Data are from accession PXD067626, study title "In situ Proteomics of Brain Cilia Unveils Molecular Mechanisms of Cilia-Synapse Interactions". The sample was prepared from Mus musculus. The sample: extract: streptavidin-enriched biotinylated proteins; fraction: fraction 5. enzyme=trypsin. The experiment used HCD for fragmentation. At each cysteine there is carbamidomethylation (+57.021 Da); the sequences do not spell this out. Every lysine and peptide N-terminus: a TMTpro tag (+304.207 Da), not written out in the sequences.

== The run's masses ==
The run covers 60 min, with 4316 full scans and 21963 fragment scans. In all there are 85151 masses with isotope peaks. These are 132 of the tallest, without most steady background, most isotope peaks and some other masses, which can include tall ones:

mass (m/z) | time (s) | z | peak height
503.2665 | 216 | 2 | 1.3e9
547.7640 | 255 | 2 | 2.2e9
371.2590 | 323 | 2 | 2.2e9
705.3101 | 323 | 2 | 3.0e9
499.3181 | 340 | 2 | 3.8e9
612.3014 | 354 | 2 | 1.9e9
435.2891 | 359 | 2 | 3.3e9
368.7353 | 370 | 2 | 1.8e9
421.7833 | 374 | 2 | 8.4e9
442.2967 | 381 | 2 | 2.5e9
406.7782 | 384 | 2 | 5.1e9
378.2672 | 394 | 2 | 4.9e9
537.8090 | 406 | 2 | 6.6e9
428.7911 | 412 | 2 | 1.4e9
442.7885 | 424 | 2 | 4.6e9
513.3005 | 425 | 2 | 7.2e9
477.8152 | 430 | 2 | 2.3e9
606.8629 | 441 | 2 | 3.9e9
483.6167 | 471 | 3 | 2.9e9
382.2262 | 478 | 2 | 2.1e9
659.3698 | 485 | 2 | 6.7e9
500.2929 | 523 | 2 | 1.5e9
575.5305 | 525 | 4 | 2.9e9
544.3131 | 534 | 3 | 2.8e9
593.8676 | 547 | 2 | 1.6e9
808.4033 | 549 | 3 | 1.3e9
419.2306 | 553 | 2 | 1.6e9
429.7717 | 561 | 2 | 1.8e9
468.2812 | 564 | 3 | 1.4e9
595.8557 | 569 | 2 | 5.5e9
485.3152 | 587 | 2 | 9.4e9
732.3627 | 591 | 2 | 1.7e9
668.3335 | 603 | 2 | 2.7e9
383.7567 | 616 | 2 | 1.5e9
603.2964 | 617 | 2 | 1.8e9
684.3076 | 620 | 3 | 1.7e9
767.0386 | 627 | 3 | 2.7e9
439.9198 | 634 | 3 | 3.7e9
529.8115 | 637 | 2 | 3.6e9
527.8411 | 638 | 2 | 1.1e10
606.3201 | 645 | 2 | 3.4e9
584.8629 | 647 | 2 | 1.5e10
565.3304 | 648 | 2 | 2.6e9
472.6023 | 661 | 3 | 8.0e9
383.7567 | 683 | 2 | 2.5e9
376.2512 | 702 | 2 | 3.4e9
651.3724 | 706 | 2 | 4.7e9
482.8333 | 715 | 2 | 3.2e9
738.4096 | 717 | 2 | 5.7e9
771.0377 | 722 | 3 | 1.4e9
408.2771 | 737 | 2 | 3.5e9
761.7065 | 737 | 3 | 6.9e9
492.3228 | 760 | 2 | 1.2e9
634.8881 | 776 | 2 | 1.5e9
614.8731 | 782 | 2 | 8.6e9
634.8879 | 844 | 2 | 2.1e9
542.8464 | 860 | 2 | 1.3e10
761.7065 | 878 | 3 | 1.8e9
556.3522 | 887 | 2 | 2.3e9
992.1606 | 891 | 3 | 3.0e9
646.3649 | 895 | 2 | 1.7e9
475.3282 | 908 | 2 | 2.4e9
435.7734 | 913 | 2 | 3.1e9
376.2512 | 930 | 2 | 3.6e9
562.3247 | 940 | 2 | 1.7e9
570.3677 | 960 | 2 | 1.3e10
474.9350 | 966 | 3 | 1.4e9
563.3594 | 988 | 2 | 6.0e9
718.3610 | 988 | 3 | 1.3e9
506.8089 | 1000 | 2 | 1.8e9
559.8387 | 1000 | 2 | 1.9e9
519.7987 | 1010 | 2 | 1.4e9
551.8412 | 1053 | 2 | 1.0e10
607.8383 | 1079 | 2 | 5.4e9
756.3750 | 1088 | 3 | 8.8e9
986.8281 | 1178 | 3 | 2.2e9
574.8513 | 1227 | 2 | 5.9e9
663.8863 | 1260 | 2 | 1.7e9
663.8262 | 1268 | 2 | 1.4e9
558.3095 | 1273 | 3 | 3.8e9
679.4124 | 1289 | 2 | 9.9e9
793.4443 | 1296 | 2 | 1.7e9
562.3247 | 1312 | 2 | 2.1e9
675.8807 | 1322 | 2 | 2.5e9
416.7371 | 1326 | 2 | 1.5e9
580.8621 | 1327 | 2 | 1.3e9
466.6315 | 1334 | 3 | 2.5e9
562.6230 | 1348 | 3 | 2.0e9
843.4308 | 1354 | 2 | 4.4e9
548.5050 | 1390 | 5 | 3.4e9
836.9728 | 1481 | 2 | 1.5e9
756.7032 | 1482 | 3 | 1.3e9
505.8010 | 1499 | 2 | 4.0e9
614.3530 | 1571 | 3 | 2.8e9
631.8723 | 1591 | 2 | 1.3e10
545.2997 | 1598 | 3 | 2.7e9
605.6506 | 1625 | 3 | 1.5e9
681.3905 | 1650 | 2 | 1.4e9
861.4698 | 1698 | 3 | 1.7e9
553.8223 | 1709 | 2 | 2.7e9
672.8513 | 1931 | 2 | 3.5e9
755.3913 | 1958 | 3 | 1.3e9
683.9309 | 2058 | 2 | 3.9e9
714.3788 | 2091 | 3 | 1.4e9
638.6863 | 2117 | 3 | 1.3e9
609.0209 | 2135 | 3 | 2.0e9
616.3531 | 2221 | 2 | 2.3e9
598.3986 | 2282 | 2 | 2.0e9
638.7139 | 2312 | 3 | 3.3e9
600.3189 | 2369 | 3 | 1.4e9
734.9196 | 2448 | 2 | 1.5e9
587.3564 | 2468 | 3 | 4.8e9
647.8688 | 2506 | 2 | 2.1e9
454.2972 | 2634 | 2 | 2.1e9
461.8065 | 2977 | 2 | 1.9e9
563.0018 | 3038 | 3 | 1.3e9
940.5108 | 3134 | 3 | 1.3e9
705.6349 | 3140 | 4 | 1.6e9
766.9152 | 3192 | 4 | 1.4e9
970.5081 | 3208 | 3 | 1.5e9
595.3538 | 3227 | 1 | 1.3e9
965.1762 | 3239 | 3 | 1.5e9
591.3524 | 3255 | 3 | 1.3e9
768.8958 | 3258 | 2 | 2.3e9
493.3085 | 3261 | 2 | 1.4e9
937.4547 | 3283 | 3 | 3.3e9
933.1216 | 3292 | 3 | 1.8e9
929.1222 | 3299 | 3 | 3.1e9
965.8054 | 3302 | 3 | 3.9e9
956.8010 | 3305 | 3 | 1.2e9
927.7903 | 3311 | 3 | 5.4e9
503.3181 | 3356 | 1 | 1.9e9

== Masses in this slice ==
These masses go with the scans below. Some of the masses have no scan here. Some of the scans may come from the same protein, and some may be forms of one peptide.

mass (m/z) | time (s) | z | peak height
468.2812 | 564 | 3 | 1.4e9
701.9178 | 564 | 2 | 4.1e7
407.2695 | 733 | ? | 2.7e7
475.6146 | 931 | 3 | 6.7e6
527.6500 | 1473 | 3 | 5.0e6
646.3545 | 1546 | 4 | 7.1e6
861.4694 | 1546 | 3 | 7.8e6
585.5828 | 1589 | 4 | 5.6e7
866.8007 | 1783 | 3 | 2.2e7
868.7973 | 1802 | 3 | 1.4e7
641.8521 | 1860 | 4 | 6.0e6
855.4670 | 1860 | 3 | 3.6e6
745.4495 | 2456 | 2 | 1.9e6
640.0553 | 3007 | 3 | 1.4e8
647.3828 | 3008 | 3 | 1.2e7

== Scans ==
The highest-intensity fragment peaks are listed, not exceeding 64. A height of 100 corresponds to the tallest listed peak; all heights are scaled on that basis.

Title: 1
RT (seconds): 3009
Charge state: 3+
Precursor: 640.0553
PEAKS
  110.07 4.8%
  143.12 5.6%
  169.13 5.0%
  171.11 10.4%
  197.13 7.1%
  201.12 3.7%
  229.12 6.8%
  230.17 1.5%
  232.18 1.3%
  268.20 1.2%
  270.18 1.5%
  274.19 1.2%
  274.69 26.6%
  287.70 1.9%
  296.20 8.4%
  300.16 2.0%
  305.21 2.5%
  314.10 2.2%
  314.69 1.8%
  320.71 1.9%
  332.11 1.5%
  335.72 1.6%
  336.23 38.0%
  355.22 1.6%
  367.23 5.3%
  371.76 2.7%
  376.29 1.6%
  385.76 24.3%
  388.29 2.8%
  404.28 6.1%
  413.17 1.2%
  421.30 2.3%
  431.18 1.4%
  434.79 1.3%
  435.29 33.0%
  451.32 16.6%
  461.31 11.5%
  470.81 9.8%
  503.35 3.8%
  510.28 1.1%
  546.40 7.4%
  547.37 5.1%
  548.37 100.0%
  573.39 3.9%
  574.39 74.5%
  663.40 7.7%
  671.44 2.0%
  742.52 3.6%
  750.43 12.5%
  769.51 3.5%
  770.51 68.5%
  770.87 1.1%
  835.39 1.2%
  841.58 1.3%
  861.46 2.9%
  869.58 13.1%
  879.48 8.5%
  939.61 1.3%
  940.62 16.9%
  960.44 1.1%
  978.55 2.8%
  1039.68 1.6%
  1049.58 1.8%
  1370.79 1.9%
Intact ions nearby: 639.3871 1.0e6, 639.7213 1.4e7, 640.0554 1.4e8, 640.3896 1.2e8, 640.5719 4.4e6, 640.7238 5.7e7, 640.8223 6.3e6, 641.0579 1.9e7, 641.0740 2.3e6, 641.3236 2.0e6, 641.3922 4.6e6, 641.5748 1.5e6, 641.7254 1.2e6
Assigned peaks:
- y1 +K, 451.32
- y2 +P, 548.37
- y2(2+), 274.69
- y3 +D, 663.40
- y4 +S, 750.43
- y5 +E, 879.48
- y6 +V, 978.55
- y7 +A, 1049.58
- b1 +V, 404.28
- b2 +G, 461.31
- b3 +I, 574.39
- b4 +P, 671.44
- b5 +V, 770.51
- b6 +V, 869.58
- b7 +A, 940.62
- b8 +V, 1039.68
- b11 +ESD, 1370.79
- y5-H2O, 861.46
- a1, 376.29
- a3, 546.40
- a5, 742.52
- a6, 841.58
- GI-CO internal, 143.12
- PV-CO internal, 169.13
- GI internal, 171.11
- PV internal, 197.13
- VE-CO internal, 201.12
- VE internal, 229.12
- VVA internal, 270.18
- PVV internal, 296.20
- AVE internal, 300.16
- ESD-H2O internal, 314.10
- ESD internal, 332.11
- GIPV internal, 367.23
- VESD internal, 431.18
- whole tag, 305.21
Candidate peptides:
1. VGIPVVAVESDPK (prob. 99%)
Protein: Peroxisomal bifunctional enzyme (Ehhadh, Q9DBM2)

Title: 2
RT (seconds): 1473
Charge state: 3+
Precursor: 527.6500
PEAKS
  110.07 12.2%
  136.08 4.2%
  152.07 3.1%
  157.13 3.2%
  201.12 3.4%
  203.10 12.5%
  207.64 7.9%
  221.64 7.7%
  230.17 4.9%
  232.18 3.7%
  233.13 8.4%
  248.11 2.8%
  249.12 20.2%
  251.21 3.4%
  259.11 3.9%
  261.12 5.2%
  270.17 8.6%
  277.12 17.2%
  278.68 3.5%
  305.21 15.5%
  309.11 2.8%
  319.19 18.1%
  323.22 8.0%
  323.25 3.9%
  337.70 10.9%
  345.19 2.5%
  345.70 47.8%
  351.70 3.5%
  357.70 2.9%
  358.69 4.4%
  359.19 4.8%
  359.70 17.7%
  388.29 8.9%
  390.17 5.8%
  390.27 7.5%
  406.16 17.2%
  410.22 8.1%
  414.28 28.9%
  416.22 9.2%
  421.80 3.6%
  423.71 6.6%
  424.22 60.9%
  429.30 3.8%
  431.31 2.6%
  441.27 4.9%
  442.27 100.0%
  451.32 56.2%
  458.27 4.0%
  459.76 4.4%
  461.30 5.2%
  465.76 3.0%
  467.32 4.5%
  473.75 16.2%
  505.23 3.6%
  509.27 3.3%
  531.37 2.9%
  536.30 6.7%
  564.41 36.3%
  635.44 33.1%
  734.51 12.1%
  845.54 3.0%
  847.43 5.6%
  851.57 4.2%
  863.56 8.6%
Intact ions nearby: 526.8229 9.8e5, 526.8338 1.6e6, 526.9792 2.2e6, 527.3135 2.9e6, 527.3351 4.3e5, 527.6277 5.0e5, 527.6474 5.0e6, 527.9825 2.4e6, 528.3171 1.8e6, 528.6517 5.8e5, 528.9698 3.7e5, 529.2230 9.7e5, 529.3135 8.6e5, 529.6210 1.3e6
Assigned peaks:
- y1 +K, 451.32
- y2 +I, 564.41
- y3 +A, 635.44
- y4 +V, 734.51
- y5 +E, 863.56
- b1 +H, 442.27
- b1(2+), 221.64
- b3(2+) +P[Oxidation]Y, 359.70
- b4 +E, 847.43
- b4(2+), 424.22
- b5(2+) +V, 473.75
- b6(2+) +A, 509.27
- y5-H2O, 845.54
- a1, 414.28
- P[Oxidation]Y-CO internal, 249.12
- P[Oxidation]Y internal, 277.12
- P[Oxidation]YE internal, 406.16
- P[Oxidation]YEV internal, 505.23
- imm(H), 110.07
- imm(Y), 136.08
- whole tag, 305.21
Candidate peptides:
1. HP[Oxidation]YEVAIK (prob. 55%)
Protein: Peroxisomal bifunctional enzyme (Ehhadh, Q9DBM2), if the peptide is right

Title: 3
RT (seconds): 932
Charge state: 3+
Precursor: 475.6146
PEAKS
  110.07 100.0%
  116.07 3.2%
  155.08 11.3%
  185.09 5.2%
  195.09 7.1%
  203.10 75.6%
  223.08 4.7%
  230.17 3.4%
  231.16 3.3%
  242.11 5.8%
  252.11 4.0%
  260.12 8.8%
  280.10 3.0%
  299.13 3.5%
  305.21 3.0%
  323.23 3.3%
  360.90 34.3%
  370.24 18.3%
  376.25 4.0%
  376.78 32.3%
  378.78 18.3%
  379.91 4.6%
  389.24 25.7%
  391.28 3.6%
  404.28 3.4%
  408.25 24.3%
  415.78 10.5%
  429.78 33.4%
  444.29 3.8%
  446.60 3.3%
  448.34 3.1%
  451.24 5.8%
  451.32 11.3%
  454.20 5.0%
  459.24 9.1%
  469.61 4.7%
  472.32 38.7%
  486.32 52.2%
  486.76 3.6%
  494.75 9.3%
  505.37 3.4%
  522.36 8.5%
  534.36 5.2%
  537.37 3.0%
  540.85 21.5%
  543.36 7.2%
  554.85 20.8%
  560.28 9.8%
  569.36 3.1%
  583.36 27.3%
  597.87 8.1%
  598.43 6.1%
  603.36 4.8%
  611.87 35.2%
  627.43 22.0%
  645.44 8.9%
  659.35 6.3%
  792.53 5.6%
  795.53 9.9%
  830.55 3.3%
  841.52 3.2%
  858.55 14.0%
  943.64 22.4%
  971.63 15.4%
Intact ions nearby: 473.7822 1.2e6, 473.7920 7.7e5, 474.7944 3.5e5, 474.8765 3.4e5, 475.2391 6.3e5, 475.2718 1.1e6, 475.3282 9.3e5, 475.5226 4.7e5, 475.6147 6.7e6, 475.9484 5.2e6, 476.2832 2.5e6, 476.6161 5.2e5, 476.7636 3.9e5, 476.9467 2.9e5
Assigned peaks:
- y2 +PS, 203.10
- y3 +G, 260.12
- y5 +HG, 454.20
- b1(2+) +R, 231.16
- b5, 858.55
- b5(2+), 429.78
- b6 +L, 971.63
- b6(2+), 486.32
- b7(2+) +H, 554.85
- b8(2+) +G, 583.36
- b9(2+) +G, 611.87
- y2-H2O, 185.09
- y3-H2O, 242.11
- y4-H2O, 299.13
- b2-NH3, 543.36
- b5-NH3, 841.52
- b9-NH3(2+), 603.36
- a5, 830.55
- a6, 943.64
- p-H2O(3+), 469.61
- GP internal, 155.08
- HG internal, 195.09
- HGG internal, 252.11
- imm(H), 110.07
- whole tag, 305.21
Candidate peptides:
1. RVLGQLHGGPS (prob. 99%)
Protein: Protease 1 (P15636, Achromobacter lyticus), a common contaminant

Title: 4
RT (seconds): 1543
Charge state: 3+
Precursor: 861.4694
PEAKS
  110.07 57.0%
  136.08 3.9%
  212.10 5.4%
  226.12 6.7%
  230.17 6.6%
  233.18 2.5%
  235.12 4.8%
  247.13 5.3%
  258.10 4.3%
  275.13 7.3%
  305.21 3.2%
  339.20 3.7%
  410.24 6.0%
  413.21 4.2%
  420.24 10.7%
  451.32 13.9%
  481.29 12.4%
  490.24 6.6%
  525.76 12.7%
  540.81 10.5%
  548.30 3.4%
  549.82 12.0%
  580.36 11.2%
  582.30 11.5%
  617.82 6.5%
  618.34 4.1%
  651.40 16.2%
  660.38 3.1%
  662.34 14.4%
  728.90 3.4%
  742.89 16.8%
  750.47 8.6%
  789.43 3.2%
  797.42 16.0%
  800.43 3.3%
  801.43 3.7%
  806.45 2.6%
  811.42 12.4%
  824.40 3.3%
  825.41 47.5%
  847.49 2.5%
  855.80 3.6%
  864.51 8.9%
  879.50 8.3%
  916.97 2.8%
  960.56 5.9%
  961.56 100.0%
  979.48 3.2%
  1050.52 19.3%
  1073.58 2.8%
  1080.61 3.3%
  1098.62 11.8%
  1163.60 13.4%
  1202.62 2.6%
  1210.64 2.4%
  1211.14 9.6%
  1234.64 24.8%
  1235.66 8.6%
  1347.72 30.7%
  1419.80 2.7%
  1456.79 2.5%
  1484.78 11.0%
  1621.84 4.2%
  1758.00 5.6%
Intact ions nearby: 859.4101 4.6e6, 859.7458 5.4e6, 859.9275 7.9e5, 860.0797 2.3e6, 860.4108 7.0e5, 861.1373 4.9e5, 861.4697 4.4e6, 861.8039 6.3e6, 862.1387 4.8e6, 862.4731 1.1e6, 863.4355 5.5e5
Assigned peaks:
- y1 +K, 451.32
- y2 +E, 580.36
- y3 +A, 651.40
- y4 +V, 750.47
- y5 +N, 864.51
- y6 +P, 961.56
- y6(2+), 481.29
- y7 +H, 1098.62
- y7(2+), 549.82
- y8(2+) +H, 618.34
- y10 +AI, 1419.80
- y14, 1758.00
- y14(2+), 879.50
- b1 +D, 420.24
- b2 +Q, 548.30
- b3 +N, 662.34
- b4 +Y, 825.41
- b6 +PG, 979.48
- b7 +A, 1050.52
- b8 +I, 1163.60
- b9 +A, 1234.64
- b10 +I, 1347.72
- b11 +H, 1484.78
- b11(2+), 742.89
- b12 +H, 1621.84
- b12(2+), 811.42
- b14(2+) +PN, 916.97
- y5-NH3, 847.49
- y7-H2O, 1080.61
- y7-H2O(2+), 540.81
- y17-NH3(2+), 1073.58
- a11, 1456.79
- p-NH3(3+), 855.80
- PN internal, 212.10
- PGA internal, 226.12
- HP internal, 235.12
- HH-CO internal, 247.13
- HH internal, 275.13
- PGAI internal, 339.20
- PGAIA internal, 410.24
- imm(H), 110.07
- imm(Y), 136.08
- whole tag, 305.21
Candidate peptides:
1. DQNYPGAIAIHHPNVAEK (prob. 99%)
Protein: Protease 1 (P15636, Achromobacter lyticus), a common contaminant

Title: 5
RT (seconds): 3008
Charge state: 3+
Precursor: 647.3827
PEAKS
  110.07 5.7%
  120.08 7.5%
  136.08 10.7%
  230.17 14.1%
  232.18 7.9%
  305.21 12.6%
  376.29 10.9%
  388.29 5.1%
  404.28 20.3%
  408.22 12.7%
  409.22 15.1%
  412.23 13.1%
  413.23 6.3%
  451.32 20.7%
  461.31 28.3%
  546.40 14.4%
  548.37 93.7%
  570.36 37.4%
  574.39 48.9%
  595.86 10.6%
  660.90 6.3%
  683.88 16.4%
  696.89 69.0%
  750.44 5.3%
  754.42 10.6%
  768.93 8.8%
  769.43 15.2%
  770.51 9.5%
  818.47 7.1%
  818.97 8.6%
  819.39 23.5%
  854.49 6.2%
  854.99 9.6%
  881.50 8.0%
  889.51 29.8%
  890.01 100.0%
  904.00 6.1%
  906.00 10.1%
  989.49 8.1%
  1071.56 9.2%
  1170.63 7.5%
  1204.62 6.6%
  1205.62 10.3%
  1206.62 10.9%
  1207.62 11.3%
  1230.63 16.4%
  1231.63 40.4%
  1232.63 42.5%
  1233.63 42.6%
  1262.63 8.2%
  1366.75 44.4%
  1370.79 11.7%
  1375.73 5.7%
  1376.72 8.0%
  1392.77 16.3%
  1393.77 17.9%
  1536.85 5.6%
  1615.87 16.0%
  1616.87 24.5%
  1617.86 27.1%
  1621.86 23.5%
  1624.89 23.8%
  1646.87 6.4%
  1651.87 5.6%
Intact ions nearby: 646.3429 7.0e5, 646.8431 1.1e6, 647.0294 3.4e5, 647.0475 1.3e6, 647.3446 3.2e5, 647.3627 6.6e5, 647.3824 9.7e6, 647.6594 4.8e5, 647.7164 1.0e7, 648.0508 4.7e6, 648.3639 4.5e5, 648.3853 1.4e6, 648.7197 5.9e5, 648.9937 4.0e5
Relative to scan 1, this peptide measures about 21.98 Da heavier. Recurring here: that scan's b1, b2, b3, b5, y1, y2 and y4. Shifted by that mass: scan 1's b11 to 1392.77, y7 to 1071.56.
Assigned peaks:
- y1 +K, 451.32
- y2 +P, 548.37
- y4 +SD, 750.44
- y7 +AVE[Cation:Na], 1071.56
- y8 +V, 1170.63
- y10 +PV, 1366.75
- y10(2+), 683.88
- y12 +GI, 1536.85
- y12(2+), 768.93
- b1 +V, 404.28
- b2 +G, 461.31
- b3 +I, 574.39
- b5 +PV, 770.51
- b11, 1392.77
- a1, 376.29
- a3, 546.40
- whole tag, 305.21
- y12(2+) 13C, 769.43
- b11 13C, 1393.77
Candidate peptides:
1. VGIPVVAVESDPK + a sodium ion in place of a proton (+21.982 Da) (site open) (prob. 90%)
Protein: Peroxisomal bifunctional enzyme (Ehhadh, Q9DBM2)

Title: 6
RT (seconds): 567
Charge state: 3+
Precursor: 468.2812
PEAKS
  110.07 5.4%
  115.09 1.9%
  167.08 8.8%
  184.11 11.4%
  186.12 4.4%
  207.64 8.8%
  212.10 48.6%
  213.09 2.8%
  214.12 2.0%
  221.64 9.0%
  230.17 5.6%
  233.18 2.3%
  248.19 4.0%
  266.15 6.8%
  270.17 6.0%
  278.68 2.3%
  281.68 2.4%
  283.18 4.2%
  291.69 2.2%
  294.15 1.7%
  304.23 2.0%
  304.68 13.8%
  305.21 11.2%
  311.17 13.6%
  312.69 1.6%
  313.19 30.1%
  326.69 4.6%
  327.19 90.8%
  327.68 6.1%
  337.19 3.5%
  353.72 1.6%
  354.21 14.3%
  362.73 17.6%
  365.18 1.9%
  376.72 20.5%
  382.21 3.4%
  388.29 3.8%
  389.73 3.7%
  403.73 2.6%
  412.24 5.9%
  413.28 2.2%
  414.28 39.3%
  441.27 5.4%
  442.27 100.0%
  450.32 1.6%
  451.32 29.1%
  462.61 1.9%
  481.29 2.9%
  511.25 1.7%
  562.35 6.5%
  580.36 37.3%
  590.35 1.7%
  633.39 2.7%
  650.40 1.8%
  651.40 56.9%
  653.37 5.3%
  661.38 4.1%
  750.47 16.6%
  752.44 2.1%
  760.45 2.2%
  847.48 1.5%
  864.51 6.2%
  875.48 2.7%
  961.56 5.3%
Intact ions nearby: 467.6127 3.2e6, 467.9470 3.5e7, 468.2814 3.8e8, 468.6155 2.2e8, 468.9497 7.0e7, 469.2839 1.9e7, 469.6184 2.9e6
Against scan 4, the neutral mass is about 1179.56 Da lighter. The peaks in common include that scan's y1, y2, y3, y4, y5, y6 and y6(2+). Shifted by that mass, divided by the ion's charge: scan 4's b12 to 442.27 (b1 here), b12(2+) to 221.64 (b1(2+) here), b14(2+) to 327.19 (b3(2+) here).
Assigned peaks:
- y1 +K, 451.32
- y2 +E, 580.36
- y3 +A, 651.40
- y4 +V, 750.47
- y5 +N, 864.51
- y6 +P, 961.56
- y6(2+), 481.29
- b1 +H, 442.27
- b1(2+), 221.64
- b2(2+) +P, 270.17
- b3 +N, 653.37
- b3(2+), 327.19
- b4 +V, 752.44
- b4(2+), 376.72
- b5(2+) +A, 412.24
- y2-H2O, 562.35
- y2-H2O(2+), 281.68
- y3-H2O, 633.39
- y5-NH3, 847.48
- b5-NH3(2+), 403.73
- a1, 414.28
- p-NH3(3+), 462.61
- PN-CO internal, 184.11
- NV-CO internal, 186.12
- PN internal, 212.10
- NV internal, 214.12
- PNV internal, 311.17
- PNVA internal, 382.21
- PNVAE internal, 511.25
- imm(H), 110.07
- whole tag, 305.21
Candidate peptides:
1. HPNVAEK (prob. 99%)
Protein: Protease 1 (P15636, Achromobacter lyticus), a common contaminant

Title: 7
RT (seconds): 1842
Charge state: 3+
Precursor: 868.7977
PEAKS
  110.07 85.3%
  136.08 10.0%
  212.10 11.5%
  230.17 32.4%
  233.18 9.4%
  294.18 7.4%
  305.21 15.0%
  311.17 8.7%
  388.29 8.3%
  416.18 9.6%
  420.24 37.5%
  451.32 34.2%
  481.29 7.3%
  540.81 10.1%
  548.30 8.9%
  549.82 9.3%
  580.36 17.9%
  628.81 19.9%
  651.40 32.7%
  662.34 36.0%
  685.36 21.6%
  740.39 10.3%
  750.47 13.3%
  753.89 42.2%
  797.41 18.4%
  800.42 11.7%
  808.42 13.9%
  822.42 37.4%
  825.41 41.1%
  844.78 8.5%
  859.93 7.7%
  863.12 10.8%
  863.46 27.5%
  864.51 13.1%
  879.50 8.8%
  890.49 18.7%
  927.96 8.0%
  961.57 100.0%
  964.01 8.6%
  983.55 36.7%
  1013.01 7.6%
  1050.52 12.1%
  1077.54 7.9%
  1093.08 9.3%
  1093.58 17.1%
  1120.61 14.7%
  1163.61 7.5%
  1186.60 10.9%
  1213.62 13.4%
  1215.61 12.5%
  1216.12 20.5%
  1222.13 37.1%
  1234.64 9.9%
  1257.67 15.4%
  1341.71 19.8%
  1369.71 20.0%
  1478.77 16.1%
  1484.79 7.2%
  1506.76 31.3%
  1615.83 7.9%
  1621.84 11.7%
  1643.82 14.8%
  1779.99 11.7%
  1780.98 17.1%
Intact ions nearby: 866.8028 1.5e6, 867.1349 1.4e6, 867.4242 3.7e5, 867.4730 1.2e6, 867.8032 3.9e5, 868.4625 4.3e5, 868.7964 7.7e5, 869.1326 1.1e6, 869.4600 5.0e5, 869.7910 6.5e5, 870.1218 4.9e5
Assigned peaks: no ion series assigned
Candidate peptides: no confident match

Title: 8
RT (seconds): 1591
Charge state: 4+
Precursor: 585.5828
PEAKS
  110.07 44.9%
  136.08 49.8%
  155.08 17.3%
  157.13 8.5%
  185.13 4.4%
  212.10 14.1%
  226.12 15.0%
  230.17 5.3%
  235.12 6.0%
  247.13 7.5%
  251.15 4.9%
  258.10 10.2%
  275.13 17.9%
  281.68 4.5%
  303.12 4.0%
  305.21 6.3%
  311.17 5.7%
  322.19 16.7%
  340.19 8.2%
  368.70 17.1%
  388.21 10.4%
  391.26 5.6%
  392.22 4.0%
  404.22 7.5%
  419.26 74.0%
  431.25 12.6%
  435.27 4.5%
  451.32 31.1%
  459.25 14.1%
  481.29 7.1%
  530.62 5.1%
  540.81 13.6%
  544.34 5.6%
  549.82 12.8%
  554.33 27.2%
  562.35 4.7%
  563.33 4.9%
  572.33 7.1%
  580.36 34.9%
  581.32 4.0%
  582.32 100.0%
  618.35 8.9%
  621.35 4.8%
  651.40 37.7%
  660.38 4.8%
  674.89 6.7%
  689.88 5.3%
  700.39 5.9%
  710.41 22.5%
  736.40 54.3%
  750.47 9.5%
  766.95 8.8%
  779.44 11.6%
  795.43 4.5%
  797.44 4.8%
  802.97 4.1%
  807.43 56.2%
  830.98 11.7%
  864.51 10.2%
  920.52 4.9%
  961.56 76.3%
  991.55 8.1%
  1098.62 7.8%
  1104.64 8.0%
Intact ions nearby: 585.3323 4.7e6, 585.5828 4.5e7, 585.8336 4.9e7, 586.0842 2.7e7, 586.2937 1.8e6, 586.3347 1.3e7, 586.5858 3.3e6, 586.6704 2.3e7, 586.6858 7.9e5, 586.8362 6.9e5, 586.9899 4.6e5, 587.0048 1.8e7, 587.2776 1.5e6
Relative to scan 4, this peptide measures about 243.08 Da lighter. The peaks in common include that scan's y3, y4, y5, y6, y6(2+), y7, y7(2+) and y8(2+). Shifted by that mass: scan 4's b3 to 419.26 (b1 here), b4 to 582.32 (b2 here), b6 to 736.40 (b4 here), b7 to 807.43 (b5 here), b8 to 920.52 (b6 here).
Assigned peaks:
- y1 +K, 451.32
- y2 +E, 580.36
- y3 +A, 651.40
- y4 +V, 750.47
- y5 +N, 864.51
- y6 +P, 961.56
- y6(2+), 481.29
- y7 +H, 1098.62
- y7(2+), 549.82
- y8(2+) +H, 618.35
- y9(2+) +I, 674.89
- y10(2+) +A, 710.41
- y11(2+) +I, 766.95
- y13(2+) +GA, 830.98
- b1 +N, 419.26
- b2 +Y, 582.32
- b4 +PG, 736.40
- b5 +A, 807.43
- b6 +I, 920.52
- b7 +A, 991.55
- b8 +I, 1104.64
- b9(2+) +H, 621.35
- b10(2+) +H, 689.88
- b12(2+) +PN, 795.43
- b12(3+), 530.62
- y2-H2O, 562.35
- y2-H2O(2+), 281.68
- y7-H2O(2+), 540.81
- a1, 391.26
- a5, 779.44
- PG internal, 155.08
- AI-CO internal, 157.13
- AI internal, 185.13
- PN internal, 212.10
- PGA internal, 226.12
- HP internal, 235.12
- HH-CO internal, 247.13
- IH internal, 251.15
- HH internal, 275.13
- PNV internal, 311.17
- AIH internal, 322.19
- IHH internal, 388.21
- IAIH internal, 435.27
- AIHH internal, 459.25
- imm(H), 110.07
- imm(Y), 136.08
- whole tag, 305.21
Candidate peptides:
1. NYPGAIAIHHPNVAEK (prob. 99%)
Protein: Protease 1 (P15636, Achromobacter lyticus), a common contaminant

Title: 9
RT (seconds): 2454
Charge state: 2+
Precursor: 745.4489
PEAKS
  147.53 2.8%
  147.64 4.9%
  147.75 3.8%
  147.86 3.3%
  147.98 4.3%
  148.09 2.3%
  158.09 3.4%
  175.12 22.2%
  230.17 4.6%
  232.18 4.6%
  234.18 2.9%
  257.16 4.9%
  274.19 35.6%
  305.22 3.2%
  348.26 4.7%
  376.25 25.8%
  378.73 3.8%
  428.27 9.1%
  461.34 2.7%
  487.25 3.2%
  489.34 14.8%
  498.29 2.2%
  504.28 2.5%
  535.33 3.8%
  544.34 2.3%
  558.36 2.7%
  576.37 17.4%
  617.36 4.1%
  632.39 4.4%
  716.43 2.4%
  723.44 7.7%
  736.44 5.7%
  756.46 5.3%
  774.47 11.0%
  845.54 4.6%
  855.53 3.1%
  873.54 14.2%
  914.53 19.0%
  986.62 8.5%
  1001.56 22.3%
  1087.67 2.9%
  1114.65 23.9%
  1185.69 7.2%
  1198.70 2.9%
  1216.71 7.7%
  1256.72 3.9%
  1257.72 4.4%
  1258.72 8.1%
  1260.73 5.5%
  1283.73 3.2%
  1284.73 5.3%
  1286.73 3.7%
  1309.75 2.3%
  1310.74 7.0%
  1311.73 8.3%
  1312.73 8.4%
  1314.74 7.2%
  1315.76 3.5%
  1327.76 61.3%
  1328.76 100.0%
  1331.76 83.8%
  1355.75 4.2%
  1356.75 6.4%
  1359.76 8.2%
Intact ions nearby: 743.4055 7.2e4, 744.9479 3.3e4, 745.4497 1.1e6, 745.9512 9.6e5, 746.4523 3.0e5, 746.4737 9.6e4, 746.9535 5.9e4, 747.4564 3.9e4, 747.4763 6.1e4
Assigned peaks:
- y1 +R, 175.12
- y2 +V, 274.19
- y4 +TE, 504.28
- y5 +I, 617.36
- y6 +V, 716.43
- y8 +PT, 914.53
- y9 +S, 1001.56
- y10 +I, 1114.65
- b1 +A, 376.25
- b2 +I, 489.34
- b3 +S, 576.37
- b5 +PT, 774.47
- b6 +V, 873.54
- b7 +I, 986.62
- b8 +T, 1087.67
- b9 +E, 1216.71
- y1-NH3, 158.09
- y2-NH3, 257.16
- y4-NH3, 487.25
- b3-H2O, 558.36
- b5-H2O, 756.46
- b6-H2O, 855.53
- b9-H2O, 1198.70
- a1, 348.26
- a2, 461.34
- a6, 845.54
- p-H2O(2+), 736.44
- whole tag, 305.22
Candidate peptides:
1. AISPTVITEVR (prob. 99%)
Protein: Peroxisomal bifunctional enzyme (Ehhadh, Q9DBM2)

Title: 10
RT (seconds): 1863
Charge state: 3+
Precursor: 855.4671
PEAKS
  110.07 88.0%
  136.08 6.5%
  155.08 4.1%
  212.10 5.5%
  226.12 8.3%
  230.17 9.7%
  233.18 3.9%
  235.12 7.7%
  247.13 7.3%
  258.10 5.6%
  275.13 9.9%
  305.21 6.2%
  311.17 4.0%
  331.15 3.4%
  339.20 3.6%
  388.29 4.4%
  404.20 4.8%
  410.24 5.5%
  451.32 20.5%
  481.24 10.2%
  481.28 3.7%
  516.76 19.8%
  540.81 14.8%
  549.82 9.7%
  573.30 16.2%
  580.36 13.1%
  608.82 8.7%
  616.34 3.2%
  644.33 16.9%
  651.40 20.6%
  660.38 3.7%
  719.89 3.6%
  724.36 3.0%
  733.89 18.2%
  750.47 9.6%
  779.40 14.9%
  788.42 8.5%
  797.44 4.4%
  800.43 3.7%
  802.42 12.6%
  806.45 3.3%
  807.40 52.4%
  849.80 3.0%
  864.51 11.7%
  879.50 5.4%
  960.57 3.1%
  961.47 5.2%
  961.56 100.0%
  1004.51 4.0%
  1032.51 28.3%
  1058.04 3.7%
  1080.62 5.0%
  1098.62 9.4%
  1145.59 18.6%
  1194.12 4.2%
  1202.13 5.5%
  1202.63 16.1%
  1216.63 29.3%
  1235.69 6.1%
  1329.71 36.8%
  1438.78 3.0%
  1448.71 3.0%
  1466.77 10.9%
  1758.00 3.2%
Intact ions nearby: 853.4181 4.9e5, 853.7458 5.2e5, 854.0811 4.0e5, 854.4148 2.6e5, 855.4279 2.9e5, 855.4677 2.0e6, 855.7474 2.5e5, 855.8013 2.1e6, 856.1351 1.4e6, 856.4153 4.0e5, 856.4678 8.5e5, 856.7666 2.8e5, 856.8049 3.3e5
Relative to scan 4, the neutral mass is about 18.01 Da lighter. Shared peaks include scan 4's y4, y5, y6, y6(2+), y7, y7(2+), y14 and y14(2+). Moved by the same mass: scan 4's b3 to 644.33, b4 to 807.40, b6 to 961.47, b7 to 1032.51, b8 to 1145.59.
Assigned peaks:
- y1 +K, 451.32
- y2 +E, 580.36
- y3 +A, 651.40
- y4 +V, 750.47
- y5 +N, 864.51
- y6 +P, 961.56
- y6(2+), 481.28
- y7 +H, 1098.62
- y7(2+), 549.82
- y8 +H, 1235.69
- y14, 1758.00
- y14(2+), 879.50
- b3 +D[Dehydrated]QN, 644.33
- b4 +Y, 807.40
- b6 +PG, 961.47
- b7 +A, 1032.51
- b8 +I, 1145.59
- b9 +A, 1216.63
- b10 +I, 1329.71
- b11 +H, 1466.77
- b11(2+), 733.89
- b12(2+) +H, 802.42
- y7-H2O, 1080.62
- y7-H2O(2+), 540.81
- a3, 616.34
- a4, 779.40
- a7, 1004.51
- a11, 1438.78
- p-NH3(3+), 849.80
- PG internal, 155.08
- PN internal, 212.10
- PGA internal, 226.12
- HP internal, 235.12
- HH-CO internal, 247.13
- HH internal, 275.13
- PNV internal, 311.17
- PGAI internal, 339.20
- PGAIA internal, 410.24
- imm(H), 110.07
- imm(Y), 136.08
- whole tag, 305.21
Candidate peptides:
1. D[Dehydrated]QNYPGAIAIHHPNVAEK (prob. 85%)
Protein: Protease 1 (P15636, Achromobacter lyticus), a common contaminant

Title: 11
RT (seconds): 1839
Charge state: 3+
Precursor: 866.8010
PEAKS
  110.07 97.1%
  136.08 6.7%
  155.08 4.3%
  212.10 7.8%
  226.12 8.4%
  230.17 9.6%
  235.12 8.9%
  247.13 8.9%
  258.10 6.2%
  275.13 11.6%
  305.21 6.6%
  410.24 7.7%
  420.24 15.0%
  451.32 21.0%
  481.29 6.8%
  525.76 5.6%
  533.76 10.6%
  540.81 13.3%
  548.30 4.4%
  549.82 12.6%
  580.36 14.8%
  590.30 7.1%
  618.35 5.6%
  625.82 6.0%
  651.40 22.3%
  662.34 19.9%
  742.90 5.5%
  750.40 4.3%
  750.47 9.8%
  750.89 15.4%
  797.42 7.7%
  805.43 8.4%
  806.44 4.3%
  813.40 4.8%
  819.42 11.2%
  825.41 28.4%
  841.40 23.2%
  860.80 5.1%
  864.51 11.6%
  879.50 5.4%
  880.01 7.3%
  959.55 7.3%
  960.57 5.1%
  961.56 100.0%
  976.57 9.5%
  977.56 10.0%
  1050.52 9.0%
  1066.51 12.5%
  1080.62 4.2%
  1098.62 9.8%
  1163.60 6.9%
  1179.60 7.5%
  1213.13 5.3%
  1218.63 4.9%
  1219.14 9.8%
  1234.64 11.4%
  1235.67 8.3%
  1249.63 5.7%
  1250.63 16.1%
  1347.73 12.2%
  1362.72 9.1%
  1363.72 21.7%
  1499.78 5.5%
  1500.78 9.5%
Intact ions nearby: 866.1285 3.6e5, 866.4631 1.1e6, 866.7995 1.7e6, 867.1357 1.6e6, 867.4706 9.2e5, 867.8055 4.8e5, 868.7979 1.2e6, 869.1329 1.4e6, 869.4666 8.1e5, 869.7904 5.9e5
Compared with scan 4, this peptide measures about 15.99 Da heavier. Shared peaks include scan 4's y3, y4, y5, y6, y6(2+), y7, y7(2+) and y8(2+). Moved by the same mass: that scan's b7 to 1066.51, b8 to 1179.60, b9 to 1250.63, b10 to 1363.72, b11 to 1500.78.
Assigned peaks:
- y1 +K, 451.32
- y2 +E, 580.36
- y3 +A, 651.40
- y4 +V, 750.47
- y5 +N, 864.51
- y6 +P, 961.56
- y6(2+), 481.29
- y7 +H, 1098.62
- y7(2+), 549.82
- y8(2+) +H, 618.35
- b1 +D, 420.24
- b2 +Q, 548.30
- b3 +N, 662.34
- b4 +Y, 825.41
- b7 +P[Oxidation]GA, 1066.51
- b8 +I, 1179.60
- b9 +A, 1250.63
- b10 +I, 1363.72
- b11 +H, 1500.78
- b11(2+), 750.89
- b12(2+) +H, 819.42
- y7-H2O, 1080.62
- y7-H2O(2+), 540.81
- p-H2O(3+), 860.80
- PN internal, 212.10
- HP internal, 235.12
- HH-CO internal, 247.13
- HH internal, 275.13
- imm(H), 110.07
- imm(Y), 136.08
- whole tag, 305.21
Candidate peptides:
1. DQNYP[Oxidation]GAIAIHHPNVAEK (prob. 55%)
Protein: Protease 1 (P15636, Achromobacter lyticus), a common contaminant, if the peptide is right

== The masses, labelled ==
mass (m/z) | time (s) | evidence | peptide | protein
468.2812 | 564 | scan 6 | HPNVAEK | Protease 1 (P15636) of Achromobacter lyticus, a contaminant
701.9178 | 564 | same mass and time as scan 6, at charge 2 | HPNVAEK | Protease 1 (P15636) of Achromobacter lyticus, a contaminant
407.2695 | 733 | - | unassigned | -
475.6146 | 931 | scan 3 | RVLGQLHGGPS | Protease 1 (P15636) of Achromobacter lyticus, a contaminant
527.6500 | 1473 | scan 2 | HP[Oxidation]YEVAIK (uncertain) | Ehhadh, if the peptide is right
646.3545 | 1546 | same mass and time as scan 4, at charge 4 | DQNYPGAIAIHHPNVAEK | Protease 1 (P15636) of Achromobacter lyticus, a contaminant
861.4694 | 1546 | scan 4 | DQNYPGAIAIHHPNVAEK | Protease 1 (P15636) of Achromobacter lyticus, a contaminant
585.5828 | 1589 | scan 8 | NYPGAIAIHHPNVAEK | Protease 1 (P15636) of Achromobacter lyticus, a contaminant
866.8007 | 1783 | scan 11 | DQNYP[Oxidation]GAIAIHHPNVAEK (uncertain) | Protease 1 (P15636) of Achromobacter lyticus, a contaminant, if the peptide is right
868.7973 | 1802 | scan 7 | unassigned | -
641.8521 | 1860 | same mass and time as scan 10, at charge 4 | D[Dehydrated]QNYPGAIAIHHPNVAEK | Protease 1 (P15636) of Achromobacter lyticus, a contaminant
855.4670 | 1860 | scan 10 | D[Dehydrated]QNYPGAIAIHHPNVAEK | Protease 1 (P15636) of Achromobacter lyticus, a contaminant
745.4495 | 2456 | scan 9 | AISPTVITEVR | Ehhadh
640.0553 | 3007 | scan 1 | VGIPVVAVESDPK | Ehhadh
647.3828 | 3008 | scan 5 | VGIPVVAVESDPK, carrying a sodium ion in place of a proton (+21.982 Da) at an undetermined site | Ehhadh

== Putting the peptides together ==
- Scans 1, 5 and 9: 2 peptides of Peroxisomal bifunctional enzyme (Ehhadh, Q9DBM2). These scans cover residues 23-33 and 317-329 of its 718 residues. Scan 2 may belong here too.
- Scans 3, 4, 6, 8 and 10: 4 peptides of Protease 1 (P15636, Achromobacter lyticus), a common contaminant. These scans cover residues 343-360 and 409-419 of its 653 residues. Scan 11 may belong here too.